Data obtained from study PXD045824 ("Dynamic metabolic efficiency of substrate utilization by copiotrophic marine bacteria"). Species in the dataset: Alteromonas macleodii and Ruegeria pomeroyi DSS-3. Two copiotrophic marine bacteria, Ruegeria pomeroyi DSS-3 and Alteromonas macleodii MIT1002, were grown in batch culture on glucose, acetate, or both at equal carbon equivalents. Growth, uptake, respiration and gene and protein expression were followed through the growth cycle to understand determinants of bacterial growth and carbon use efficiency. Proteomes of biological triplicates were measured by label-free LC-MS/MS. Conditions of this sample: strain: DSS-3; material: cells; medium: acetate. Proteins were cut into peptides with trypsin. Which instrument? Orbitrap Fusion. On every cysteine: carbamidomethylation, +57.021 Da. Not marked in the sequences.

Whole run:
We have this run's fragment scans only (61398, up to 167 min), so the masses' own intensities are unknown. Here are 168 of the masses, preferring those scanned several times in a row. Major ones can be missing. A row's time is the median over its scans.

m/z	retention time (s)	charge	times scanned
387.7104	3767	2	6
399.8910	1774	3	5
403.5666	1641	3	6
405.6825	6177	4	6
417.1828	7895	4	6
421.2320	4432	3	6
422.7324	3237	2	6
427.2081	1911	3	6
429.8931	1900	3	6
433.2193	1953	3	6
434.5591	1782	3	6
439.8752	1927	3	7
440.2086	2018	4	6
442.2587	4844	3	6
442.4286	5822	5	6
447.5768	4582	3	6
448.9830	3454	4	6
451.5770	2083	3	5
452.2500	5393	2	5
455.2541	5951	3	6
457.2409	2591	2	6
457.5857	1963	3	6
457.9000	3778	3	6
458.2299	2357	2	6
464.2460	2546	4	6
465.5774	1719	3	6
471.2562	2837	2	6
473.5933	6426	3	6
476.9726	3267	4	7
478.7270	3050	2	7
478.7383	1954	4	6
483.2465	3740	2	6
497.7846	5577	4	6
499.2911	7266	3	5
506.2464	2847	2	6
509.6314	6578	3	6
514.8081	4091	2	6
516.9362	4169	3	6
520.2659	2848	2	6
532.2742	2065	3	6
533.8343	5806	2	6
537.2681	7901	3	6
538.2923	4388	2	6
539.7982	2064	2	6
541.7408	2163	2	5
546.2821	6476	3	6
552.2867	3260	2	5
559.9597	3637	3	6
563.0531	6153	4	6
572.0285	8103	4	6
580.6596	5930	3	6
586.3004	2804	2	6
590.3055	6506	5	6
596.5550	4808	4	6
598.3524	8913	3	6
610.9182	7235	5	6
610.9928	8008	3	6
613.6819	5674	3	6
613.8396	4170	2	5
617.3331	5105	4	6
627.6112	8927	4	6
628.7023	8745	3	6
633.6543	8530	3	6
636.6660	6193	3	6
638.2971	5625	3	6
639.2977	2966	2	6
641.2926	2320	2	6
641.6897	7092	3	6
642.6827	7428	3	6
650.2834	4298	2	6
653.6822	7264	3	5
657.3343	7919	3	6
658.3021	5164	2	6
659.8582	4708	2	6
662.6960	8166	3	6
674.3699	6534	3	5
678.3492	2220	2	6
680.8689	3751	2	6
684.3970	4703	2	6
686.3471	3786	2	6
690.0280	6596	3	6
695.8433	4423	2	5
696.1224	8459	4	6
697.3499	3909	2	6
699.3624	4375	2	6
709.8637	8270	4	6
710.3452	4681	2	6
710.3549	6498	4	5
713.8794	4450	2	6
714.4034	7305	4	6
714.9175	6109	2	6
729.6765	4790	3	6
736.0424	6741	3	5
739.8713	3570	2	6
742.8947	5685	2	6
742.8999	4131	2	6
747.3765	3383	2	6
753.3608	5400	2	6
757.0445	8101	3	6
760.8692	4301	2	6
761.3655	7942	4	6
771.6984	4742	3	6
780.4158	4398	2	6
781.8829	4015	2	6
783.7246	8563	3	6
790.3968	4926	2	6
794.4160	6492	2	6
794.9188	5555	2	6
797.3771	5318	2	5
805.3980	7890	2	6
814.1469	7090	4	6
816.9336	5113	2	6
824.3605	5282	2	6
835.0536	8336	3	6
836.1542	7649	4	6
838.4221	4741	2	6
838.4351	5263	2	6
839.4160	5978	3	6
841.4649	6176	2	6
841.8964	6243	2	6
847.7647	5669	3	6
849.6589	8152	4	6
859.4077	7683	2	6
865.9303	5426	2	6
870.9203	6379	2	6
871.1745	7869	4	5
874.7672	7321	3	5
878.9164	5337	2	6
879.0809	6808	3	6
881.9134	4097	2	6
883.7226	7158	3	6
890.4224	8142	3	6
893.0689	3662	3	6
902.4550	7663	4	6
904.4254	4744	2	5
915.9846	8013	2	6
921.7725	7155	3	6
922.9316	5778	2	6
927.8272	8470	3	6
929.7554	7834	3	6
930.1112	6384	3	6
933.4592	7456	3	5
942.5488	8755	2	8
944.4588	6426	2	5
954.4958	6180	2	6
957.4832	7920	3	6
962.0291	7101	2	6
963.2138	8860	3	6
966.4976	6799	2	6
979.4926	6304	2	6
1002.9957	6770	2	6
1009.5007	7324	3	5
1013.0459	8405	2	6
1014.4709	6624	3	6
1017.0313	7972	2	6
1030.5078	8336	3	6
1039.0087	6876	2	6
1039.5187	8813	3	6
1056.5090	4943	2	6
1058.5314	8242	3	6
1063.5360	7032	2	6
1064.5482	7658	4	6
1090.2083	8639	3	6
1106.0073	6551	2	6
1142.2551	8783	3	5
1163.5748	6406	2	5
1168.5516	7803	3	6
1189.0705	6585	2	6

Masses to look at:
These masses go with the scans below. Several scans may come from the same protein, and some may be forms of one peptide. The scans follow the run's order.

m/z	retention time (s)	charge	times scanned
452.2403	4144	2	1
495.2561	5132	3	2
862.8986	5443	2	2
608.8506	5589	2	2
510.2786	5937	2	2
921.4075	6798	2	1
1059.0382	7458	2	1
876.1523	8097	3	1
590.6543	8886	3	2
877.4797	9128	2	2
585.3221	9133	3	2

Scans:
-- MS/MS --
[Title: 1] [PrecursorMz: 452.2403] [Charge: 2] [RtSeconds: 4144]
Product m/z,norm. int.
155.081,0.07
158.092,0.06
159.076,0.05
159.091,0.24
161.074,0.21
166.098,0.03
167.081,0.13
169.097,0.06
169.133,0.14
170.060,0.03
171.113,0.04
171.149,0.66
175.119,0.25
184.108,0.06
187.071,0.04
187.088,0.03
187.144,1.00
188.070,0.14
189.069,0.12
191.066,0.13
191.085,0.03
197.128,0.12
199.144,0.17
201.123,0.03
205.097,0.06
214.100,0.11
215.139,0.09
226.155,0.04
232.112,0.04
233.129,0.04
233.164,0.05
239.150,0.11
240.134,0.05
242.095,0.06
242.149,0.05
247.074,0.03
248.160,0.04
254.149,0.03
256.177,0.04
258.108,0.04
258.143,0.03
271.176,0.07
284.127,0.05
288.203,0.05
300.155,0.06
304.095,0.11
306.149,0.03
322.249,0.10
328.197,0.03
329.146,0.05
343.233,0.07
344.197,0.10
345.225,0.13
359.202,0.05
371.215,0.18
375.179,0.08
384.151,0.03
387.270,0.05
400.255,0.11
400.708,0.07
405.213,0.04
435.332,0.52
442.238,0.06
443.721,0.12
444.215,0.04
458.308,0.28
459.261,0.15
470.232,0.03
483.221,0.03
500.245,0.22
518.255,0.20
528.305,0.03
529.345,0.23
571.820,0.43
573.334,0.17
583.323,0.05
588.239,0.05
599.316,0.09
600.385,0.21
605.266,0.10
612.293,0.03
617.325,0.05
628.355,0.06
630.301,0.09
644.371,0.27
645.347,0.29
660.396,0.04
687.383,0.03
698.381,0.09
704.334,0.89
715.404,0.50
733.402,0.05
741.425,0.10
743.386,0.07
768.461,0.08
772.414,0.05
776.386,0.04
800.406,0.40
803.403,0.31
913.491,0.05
Candidate sequences:
- GMDAAAVLR, 0.99
What each peak is:
158.092: y1-NH3
161.074: a2
175.119: y1
189.069: b2
271.176: y2-NH3
288.203: y2
304.095: b3
387.270: y3
443.721: prec-NH3++
458.308: y4
529.345: y5
600.385: y6
698.381: y7-NH3
715.404: y7

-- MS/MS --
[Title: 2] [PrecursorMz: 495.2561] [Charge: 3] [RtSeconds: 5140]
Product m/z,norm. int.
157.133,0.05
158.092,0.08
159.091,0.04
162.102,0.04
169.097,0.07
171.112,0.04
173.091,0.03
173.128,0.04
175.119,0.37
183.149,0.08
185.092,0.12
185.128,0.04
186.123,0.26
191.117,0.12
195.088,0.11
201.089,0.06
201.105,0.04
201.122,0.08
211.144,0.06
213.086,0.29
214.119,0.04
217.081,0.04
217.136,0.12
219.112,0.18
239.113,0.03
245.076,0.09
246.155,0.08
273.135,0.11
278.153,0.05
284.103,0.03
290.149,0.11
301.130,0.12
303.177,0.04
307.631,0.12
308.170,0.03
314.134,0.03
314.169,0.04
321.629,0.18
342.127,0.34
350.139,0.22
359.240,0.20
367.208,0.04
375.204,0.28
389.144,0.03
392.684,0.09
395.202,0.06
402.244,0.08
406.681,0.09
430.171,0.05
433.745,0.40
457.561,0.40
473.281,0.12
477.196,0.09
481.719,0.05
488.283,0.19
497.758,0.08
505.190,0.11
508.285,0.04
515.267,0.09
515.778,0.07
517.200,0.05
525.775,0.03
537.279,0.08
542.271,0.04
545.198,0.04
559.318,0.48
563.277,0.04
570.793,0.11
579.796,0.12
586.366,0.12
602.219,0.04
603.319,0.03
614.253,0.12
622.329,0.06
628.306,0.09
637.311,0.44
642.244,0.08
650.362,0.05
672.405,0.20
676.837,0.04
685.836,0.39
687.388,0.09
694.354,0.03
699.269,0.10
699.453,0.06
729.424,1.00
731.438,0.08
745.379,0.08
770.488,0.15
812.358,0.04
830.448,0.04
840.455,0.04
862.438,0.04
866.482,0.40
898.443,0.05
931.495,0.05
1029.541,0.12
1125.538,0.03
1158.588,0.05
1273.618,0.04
Candidate sequences:
- LPDEYHGLAELAR, 0.99
What each peak is:
157.133: LA-CO internal
158.092: y1-NH3
171.112: GL internal
175.119: y1
183.149: a2
185.092: PD-CO internal
185.128: LA internal
195.088: HG internal
211.144: b2
213.086: PD internal
217.081: DE-CO internal
245.076: DE internal
246.155: y2
273.135: YH-CO internal
301.130: YH internal
308.170: HGL internal
314.169: LAE internal
342.127: PDE internal
359.240: y3
406.681: b7++
430.171: EYH internal
433.745: y8++
457.561: y12+++
488.283: y4
505.190: PDEY internal
545.198: DEYH internal
559.318: y5
570.793: y10-H2O++
579.796: y10++
628.306: y11-H2O++
637.311: y11++
672.405: y6
676.837: y12-H2O++
685.836: y12++
699.269: PDEYHG internal
729.424: y7
812.358: b7
866.482: y8
1029.541: y9
1158.588: y10
1273.618: y11
Probably mixed in: NVFGHTVQLDPMK (3+), giving b2 214.119, y2 278.153, y3 375.204, y5 603.319, y7 830.448, y8 931.495

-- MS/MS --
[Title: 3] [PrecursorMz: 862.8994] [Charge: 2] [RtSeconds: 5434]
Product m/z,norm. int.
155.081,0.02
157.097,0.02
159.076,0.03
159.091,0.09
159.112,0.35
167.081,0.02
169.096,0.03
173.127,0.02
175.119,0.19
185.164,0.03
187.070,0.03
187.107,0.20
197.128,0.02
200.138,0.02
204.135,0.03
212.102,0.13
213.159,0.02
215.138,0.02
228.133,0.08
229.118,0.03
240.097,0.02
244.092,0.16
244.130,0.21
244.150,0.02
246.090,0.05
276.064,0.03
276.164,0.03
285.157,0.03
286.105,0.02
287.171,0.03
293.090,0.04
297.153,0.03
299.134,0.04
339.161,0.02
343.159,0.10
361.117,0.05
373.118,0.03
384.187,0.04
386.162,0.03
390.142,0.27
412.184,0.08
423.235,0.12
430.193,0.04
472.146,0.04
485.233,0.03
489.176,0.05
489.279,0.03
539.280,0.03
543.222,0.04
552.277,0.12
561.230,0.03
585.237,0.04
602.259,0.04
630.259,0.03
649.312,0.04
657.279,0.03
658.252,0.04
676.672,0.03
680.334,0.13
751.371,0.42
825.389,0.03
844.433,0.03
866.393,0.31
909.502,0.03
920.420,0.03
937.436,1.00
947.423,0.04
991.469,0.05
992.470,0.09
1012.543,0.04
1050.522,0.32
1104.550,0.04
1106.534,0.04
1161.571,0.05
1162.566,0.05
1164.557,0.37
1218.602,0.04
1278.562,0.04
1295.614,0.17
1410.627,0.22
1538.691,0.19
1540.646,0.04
Candidate sequences:
- SVGADMNIADAQEFTR, 0.99
What each peak is:
157.097: VG internal
159.076: AD-CO internal
159.112: a2
169.096: b2-H2O
175.119: y1
187.070: AD internal
187.107: b2
200.138: NI-CO internal
228.133: NI internal
244.092: GAD internal
244.130: b3
246.090: MN internal
276.164: y2
297.153: b4-H2O
343.159: VGAD internal
361.117: DMN internal
412.184: b5-H2O
423.235: y3
430.193: b5
543.222: b6-H2O
552.277: y4
561.230: b6
658.252: b7-NH3
680.334: y5
751.371: y6
866.393: y7
920.420: y8-NH3
937.436: y8
1050.522: y9
1164.557: y10
1278.562: y11-NH3
1295.614: y11
1410.627: y12
1538.691: y14

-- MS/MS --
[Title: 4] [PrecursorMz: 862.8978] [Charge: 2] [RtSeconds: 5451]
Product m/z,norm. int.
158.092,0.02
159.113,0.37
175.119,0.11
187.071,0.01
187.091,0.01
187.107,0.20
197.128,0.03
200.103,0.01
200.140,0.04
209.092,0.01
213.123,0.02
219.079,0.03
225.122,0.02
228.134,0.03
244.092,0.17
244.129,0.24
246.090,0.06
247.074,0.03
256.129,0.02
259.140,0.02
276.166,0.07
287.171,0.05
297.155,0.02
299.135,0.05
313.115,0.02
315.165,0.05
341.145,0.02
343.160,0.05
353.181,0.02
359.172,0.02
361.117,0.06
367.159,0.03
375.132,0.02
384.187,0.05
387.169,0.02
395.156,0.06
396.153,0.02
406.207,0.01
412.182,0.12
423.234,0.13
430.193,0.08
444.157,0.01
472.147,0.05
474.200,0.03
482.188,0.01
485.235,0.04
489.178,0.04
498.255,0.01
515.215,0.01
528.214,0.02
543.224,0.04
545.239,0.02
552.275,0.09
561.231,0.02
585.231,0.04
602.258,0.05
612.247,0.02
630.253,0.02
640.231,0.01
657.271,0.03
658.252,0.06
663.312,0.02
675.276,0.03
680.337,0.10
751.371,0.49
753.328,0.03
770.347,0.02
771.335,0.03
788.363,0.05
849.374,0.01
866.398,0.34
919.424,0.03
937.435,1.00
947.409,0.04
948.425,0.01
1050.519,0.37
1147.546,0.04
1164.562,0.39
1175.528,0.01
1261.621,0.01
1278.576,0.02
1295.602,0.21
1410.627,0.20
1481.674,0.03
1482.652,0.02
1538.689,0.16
Same precursor as scan 3 and at about the same time. The peaks in common include scan 3's y6, y7, y8, y9, y10, y11, y12 and y14.
Candidate sequences:
- SVGADMNIADAQEFTR, 0.99
What each peak is:
158.092: y1-NH3
159.113: a2
175.119: y1
187.071: AD internal
187.107: b2
200.103: AQ internal
200.140: NI-CO internal
219.079: DM-CO internal
228.134: NI internal
244.092: GAD internal
244.129: b3
246.090: MN internal
247.074: DM internal
259.140: y2-NH3
276.166: y2
287.171: a4
297.155: b4-H2O
315.165: b4
343.160: VGAD internal
359.172: MNI internal
361.117: DMN internal
375.132: GADM internal
406.207: y3-NH3
412.182: b5-H2O
423.234: y3
430.193: b5
474.200: DMNI internal
543.224: b6-H2O
552.275: y4
561.231: b6
657.271: b7-H2O
658.252: b7-NH3
663.312: y5-NH3
675.276: b7
680.337: y5
751.371: y6
770.347: b8-H2O
771.335: b8-NH3
788.363: b8
849.374: y7-NH3
866.398: y7
919.424: y8-H2O
937.435: y8
1050.519: y9
1164.562: y10
1278.576: y11-NH3
1295.602: y11
1410.627: y12
1481.674: y13
1538.689: y14

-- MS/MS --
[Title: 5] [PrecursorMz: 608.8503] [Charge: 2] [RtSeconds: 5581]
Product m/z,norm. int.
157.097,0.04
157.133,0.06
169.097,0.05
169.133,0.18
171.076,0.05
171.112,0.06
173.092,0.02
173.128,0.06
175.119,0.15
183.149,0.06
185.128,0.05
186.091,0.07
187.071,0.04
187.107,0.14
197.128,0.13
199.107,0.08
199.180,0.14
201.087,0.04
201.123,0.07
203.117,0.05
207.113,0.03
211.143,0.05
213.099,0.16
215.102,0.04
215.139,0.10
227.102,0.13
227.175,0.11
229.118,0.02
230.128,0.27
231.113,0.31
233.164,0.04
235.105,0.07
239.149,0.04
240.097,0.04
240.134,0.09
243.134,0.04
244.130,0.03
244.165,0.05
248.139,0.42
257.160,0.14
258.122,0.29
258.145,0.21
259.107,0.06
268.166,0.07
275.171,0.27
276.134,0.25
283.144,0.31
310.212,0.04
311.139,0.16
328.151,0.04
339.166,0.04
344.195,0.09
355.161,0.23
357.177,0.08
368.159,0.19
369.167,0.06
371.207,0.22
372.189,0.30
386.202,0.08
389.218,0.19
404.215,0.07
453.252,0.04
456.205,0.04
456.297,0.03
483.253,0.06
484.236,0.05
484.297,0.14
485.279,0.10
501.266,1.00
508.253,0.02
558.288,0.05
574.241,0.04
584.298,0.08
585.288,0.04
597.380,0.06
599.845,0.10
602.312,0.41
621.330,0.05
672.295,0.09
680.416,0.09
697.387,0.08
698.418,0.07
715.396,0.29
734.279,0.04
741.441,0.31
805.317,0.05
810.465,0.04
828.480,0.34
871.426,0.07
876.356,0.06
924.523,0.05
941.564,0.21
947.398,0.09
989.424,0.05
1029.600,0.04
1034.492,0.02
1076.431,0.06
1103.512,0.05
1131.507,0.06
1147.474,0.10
Candidate sequences:
- QFILLTPEQK, 0.99
What each peak is:
171.112: TP-CO internal
197.128: LT-H2O internal
199.107: TP internal
199.180: IL-CO internal
215.139: LT internal
227.102: PE internal
227.175: IL internal
248.139: a2
257.160: y2-H2O
258.122: b2-H2O
258.145: y2-NH3
259.107: b2-NH3
275.171: y2
276.134: b2
328.151: TPE internal
355.161: PEQ internal
371.207: b3-H2O
372.189: b3-NH3
386.202: y3-H2O
389.218: b3
404.215: y3
456.205: TPEQ internal
483.253: y4-H2O
484.236: y4-NH3
485.279: b4-NH3
501.266: y4
584.298: y5-H2O
585.288: y5-NH3
597.380: b5-H2O
599.845: prec-H2O++
602.312: y5
697.387: y6-H2O
698.418: b6-H2O
715.396: y6
810.465: y7-H2O
828.480: y7
924.523: b8-H2O
941.564: y8

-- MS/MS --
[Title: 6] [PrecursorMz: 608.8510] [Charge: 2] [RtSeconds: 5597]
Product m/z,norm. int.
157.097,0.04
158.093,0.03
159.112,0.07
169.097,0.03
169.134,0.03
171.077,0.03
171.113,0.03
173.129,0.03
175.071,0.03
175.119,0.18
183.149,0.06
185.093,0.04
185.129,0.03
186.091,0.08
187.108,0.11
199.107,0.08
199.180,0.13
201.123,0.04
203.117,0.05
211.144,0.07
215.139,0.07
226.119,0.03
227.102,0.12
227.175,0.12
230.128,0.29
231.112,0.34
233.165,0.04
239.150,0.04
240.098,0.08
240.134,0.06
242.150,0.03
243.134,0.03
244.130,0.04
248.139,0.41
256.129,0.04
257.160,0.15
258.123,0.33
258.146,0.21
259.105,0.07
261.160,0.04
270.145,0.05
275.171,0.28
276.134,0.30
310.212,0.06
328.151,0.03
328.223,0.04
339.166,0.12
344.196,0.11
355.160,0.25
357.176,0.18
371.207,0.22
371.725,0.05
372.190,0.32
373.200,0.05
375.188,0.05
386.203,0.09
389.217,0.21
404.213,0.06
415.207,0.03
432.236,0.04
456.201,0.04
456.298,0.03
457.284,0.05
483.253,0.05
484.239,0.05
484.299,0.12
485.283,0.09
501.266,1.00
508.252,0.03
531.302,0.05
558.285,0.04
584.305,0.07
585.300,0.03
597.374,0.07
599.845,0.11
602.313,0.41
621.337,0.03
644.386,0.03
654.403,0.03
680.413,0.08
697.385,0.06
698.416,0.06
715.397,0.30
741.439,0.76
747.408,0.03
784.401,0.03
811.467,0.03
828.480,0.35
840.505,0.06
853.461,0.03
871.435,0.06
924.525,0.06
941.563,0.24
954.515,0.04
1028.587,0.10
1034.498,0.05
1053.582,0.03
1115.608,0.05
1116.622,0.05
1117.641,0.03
The same precursor as scan 5 and at about the same time. The peaks in common include that scan's b3, y2, y3, y4, y5, y6, y7 and y8.
Candidate sequences:
- QFILLTPEQK, 0.99
What each peak is:
171.113: TP-CO internal
199.107: TP internal
199.180: IL-CO internal
215.139: LT internal
227.102: PE internal
227.175: IL internal
233.165: FI-CO internal
248.139: a2
257.160: y2-H2O
258.123: b2-H2O
258.146: y2-NH3
259.105: b2-NH3
261.160: FI internal
275.171: y2
276.134: b2
310.212: LLT-H2O internal
328.151: TPE internal
328.223: LLT internal
355.160: PEQ internal
371.207: b3-H2O
372.190: b3-NH3
386.203: y3-H2O
389.217: b3
404.213: y3
483.253: y4-H2O
484.239: y4-NH3
501.266: y4
584.305: y5-H2O
597.374: b5-H2O
599.845: prec-H2O++
602.313: y5
697.385: y6-H2O
698.416: b6-H2O
715.397: y6
828.480: y7
924.525: b8-H2O
941.563: y8

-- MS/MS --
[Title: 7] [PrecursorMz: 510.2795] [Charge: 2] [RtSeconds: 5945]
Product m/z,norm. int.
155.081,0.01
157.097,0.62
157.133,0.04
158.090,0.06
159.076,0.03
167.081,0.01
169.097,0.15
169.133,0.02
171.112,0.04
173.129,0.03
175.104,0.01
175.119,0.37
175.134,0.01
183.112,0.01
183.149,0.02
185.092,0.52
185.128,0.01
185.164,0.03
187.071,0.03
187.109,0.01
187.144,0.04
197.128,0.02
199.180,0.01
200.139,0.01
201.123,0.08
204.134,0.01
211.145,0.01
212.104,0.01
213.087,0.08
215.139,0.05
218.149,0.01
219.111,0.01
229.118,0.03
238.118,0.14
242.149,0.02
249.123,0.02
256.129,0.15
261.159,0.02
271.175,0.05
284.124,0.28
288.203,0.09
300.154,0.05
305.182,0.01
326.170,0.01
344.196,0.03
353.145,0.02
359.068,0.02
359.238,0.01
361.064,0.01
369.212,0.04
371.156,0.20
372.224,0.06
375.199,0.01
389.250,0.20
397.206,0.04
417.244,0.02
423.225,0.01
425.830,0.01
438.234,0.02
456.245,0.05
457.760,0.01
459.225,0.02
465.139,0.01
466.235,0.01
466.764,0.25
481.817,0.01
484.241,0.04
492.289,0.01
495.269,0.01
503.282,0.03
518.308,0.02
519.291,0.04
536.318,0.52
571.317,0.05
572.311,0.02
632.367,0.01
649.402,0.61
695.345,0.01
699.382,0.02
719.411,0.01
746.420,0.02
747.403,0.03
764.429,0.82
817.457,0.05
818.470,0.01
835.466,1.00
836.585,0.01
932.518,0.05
Candidate sequences:
- SPADLFTLR, 0.99
What each peak is:
157.097: a2
158.090: y1-NH3
159.076: AD-CO internal
167.081: b2-H2O
169.097: PA internal
175.119: y1
185.092: b2
187.071: AD internal
187.144: TL-CO internal
197.128: TL-H2O internal
201.123: DL-CO internal
215.139: TL internal
229.118: DL internal
238.118: b3-H2O
249.123: FT internal
256.129: b3
261.159: LF internal
271.175: y2-NH3
284.124: PAD internal
288.203: y2
300.154: ADL internal
353.145: b4-H2O
371.156: b4
372.224: y3-NH3
389.250: y3
397.206: PADL internal
456.245: a5
457.760: y8-H2O++
466.764: y8++
484.241: b5
518.308: y4-H2O
519.291: y4-NH3
536.318: y4
649.402: y5
746.420: y6-H2O
747.403: y6-NH3
764.429: y6
817.457: y7-H2O
835.466: y7
932.518: y8

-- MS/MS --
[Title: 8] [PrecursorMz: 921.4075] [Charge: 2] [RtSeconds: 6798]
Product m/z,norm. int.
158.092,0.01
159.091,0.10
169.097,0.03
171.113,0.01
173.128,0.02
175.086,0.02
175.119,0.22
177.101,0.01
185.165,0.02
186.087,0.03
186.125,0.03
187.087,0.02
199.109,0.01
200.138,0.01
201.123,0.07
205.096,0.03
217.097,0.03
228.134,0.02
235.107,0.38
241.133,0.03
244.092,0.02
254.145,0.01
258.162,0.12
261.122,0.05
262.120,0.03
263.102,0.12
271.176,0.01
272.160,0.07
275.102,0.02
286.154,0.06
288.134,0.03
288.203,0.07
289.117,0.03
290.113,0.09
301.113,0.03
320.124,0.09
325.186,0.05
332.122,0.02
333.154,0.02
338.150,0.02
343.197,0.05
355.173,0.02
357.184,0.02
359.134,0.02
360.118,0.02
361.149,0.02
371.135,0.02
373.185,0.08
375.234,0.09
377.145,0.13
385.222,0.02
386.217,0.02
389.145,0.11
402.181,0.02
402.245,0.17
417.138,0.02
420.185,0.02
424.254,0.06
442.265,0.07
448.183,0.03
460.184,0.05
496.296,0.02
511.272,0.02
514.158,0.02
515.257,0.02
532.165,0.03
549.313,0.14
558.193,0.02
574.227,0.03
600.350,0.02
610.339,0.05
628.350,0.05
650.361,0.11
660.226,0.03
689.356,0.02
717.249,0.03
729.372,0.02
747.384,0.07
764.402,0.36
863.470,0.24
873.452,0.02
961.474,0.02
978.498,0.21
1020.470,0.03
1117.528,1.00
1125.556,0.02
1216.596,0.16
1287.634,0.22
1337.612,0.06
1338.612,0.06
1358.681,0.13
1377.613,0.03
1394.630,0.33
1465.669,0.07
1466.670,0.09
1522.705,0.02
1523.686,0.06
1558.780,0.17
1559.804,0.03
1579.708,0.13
Candidate sequences: no confident match

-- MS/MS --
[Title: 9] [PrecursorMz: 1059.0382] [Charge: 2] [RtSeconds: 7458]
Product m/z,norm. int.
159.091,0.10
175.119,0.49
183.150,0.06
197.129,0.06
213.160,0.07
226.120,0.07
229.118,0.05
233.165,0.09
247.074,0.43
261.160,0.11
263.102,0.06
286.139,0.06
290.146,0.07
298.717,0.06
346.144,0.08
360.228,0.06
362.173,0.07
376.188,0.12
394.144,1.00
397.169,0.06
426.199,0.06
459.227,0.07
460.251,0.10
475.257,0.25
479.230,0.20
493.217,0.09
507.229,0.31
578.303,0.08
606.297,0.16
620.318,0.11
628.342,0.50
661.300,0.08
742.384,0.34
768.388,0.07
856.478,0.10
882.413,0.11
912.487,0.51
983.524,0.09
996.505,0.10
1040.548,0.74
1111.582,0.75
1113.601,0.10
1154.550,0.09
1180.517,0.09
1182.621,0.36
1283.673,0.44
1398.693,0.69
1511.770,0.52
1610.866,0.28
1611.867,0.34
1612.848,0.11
Candidate sequences:
- MDFIVIDTAAGAGLNPAGLDR, 0.99
What each peak is:
175.119: y1
213.160: IV internal
226.120: PAG internal
229.118: ID internal
233.165: FI-CO internal
247.074: b2
261.160: FI internal
263.102: DF internal
286.139: GLD internal
290.146: y2
360.228: FIV internal
376.188: DFI internal
394.144: b3
460.251: y4
475.257: DFIV internal
479.230: a4
507.229: b4
578.303: a5
606.297: b5
628.342: y6
742.384: y7
912.487: y9
983.524: y10
1040.548: y11
1111.582: y12
1182.621: y13
1283.673: y14
1398.693: y15
1511.770: y16
1610.866: y17
1611.867: y17 13C

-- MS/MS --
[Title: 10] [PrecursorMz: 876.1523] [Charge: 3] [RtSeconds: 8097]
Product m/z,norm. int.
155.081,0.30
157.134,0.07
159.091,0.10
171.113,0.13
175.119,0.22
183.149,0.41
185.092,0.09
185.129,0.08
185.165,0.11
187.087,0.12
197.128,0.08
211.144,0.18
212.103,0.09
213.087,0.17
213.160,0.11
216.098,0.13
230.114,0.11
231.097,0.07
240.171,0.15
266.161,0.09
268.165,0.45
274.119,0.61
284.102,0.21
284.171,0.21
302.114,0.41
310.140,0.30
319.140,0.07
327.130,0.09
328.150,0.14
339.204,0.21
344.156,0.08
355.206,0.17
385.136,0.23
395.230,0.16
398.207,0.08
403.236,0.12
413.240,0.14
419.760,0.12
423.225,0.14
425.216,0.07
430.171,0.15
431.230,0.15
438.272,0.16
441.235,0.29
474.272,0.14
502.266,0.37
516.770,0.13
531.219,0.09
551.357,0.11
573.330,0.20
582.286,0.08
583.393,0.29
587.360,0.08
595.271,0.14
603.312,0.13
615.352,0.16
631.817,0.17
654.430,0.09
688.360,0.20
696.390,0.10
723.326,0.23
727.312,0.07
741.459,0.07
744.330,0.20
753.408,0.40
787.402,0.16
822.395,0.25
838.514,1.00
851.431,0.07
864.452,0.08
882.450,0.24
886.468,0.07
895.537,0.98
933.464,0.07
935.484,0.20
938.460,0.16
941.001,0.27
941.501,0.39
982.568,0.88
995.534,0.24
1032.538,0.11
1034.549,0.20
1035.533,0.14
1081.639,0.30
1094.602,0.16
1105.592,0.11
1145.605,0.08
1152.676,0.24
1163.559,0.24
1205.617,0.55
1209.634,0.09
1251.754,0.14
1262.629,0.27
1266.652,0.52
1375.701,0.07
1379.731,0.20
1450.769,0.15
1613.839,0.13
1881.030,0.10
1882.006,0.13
Candidate sequences:
- ETPIPDGDPLQVIVAVSGPSAPVLVR, 0.99
What each peak is:
175.119: y1
213.087: b2-H2O
231.097: b2
268.165: APV internal
310.140: b3-H2O
328.150: b3
339.204: PLQ internal
385.136: PDGD internal
413.240: a4
419.760: y8++
423.225: b4-H2O
438.272: PLQV internal
441.235: b4
551.357: PLQVI internal
583.393: y5
595.271: PIPDGD internal
654.430: y6
741.459: y7
838.514: y8
895.537: y9
982.568: y10
1081.639: y11
1152.676: y12
1163.559: b11
1251.754: y13
1262.629: b12
1375.701: b13
Probably mixed in: DWQTNVPGIYAIGDVIEGPMLAHK (3+), giving y2 284.171, b2 302.114, b3 430.171, b4 531.219, y6 696.390, b6 744.330, y7 753.408, y8 882.450, y9 995.534, y10 1094.602, y11 1209.634, y12 1266.652, y13 1379.731, y14 1450.769, y15 1613.839

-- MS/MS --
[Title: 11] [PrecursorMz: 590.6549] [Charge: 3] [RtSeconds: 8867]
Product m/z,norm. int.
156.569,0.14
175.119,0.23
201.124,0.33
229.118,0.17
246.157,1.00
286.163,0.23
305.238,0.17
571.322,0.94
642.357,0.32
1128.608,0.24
Candidate sequences:
- DLVNM[Oxidation]LLAELAPLDAR, 0.90
What each peak is:
175.119: y1
201.124: a2
229.118: b2
246.157: y2
286.163: y5++
571.322: y5
642.357: y6
1128.608: b10

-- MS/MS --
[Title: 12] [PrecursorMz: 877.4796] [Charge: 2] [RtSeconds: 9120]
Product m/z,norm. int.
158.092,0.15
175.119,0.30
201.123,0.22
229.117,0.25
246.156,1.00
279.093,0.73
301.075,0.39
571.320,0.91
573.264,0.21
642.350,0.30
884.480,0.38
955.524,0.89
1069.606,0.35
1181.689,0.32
Compared with scan 11, this peptide measures about 16.00 Da lighter. Recurring here: that scan's b2, y1, y2, y5 and y6.
Candidate sequences:
- DLVNMLLAELAPLDAR, 0.99
What each peak is:
158.092: y1-NH3
175.119: y1
201.123: a2
229.117: b2
246.156: y2
571.320: y5
573.264: b5
642.350: y6
884.480: y8
955.524: y9
1181.689: y11

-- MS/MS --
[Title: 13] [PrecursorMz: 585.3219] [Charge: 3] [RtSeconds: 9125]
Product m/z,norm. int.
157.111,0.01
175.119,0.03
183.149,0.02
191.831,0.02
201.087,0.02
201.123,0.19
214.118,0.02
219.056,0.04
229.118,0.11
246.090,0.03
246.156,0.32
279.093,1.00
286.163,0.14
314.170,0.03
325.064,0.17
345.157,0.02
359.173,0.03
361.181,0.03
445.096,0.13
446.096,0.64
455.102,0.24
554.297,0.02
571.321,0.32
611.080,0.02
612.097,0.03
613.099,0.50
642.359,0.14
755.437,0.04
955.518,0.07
The same neutral mass as scan 12, in a different charge state and at about the same time. Shared peaks include scan 12's b2, y1, y2, y5, y6 and y9.
Candidate sequences:
- DLVNMLLAELAPLDAR, 0.99
What each peak is:
175.119: y1
201.123: a2
229.118: b2
246.156: y2
286.163: y5++
314.170: LAE internal
345.157: VNM internal
359.173: NML internal
361.181: y3
554.297: y5-NH3
571.321: y5
642.359: y6
755.437: y7
955.518: y9

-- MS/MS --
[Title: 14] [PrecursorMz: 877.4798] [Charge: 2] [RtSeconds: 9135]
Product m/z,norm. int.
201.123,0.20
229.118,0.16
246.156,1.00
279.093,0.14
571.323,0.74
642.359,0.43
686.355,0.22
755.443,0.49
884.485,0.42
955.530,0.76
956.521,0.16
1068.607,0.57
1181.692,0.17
Same precursor as scan 12 and at about the same time. Shared peaks include that scan's b2, y2, y5, y6, y8, y9 and y11.
Candidate sequences:
- DLVNMLLAELAPLDAR, 0.99
What each peak is:
201.123: a2
229.118: b2
246.156: y2
571.323: y5
642.359: y6
686.355: b6
755.443: y7
884.485: y8
955.530: y9
1068.607: y10
1181.692: y11

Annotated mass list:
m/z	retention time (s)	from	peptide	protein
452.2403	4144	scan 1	GMDAAAVLR	Uncharacterized protein (Q5LN90)
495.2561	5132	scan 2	LPDEYHGLAELAR	Uncharacterized protein (Q5LN90)
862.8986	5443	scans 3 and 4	SVGADMNIADAQEFTR	Transmembrane protein (Q5LXF2)
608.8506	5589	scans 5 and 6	QFILLTPEQK	Uncharacterized protein (Q5LN90)
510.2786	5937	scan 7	SPADLFTLR	Uncharacterized protein (Q5LN90)
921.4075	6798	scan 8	unlabelled	-
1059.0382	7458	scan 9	MDFIVIDTAAGAGLNPAGLDR	Uncharacterized protein (Q5LN90)
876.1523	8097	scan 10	ETPIPDGDPLQVIVAVSGPSAPVLVR	Transmembrane protein (Q5LXF2)
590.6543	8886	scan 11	DLVNM[Oxidation]LLAELAPLDAR	Uncharacterized protein (Q5LN90)
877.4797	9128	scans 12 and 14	DLVNMLLAELAPLDAR	Uncharacterized protein (Q5LN90)
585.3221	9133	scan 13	DLVNMLLAELAPLDAR	Uncharacterized protein (Q5LN90)

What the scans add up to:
- Scans 1, 2, 5, 6, 7, 9, 11, 12, 13 and 14: 6 peptides of Uncharacterized protein (SPO3322, Q5LN90). These scans cover residues 72-81, 130-138, 269-277, 280-300, 314-326 and 357-372 of its 449 residues.
- Scans 3, 4 and 10: 2 peptides of Transmembrane protein (SPO0374, Q5LXF2). These scans cover residues 62-87 and 141-156 of its 265 residues.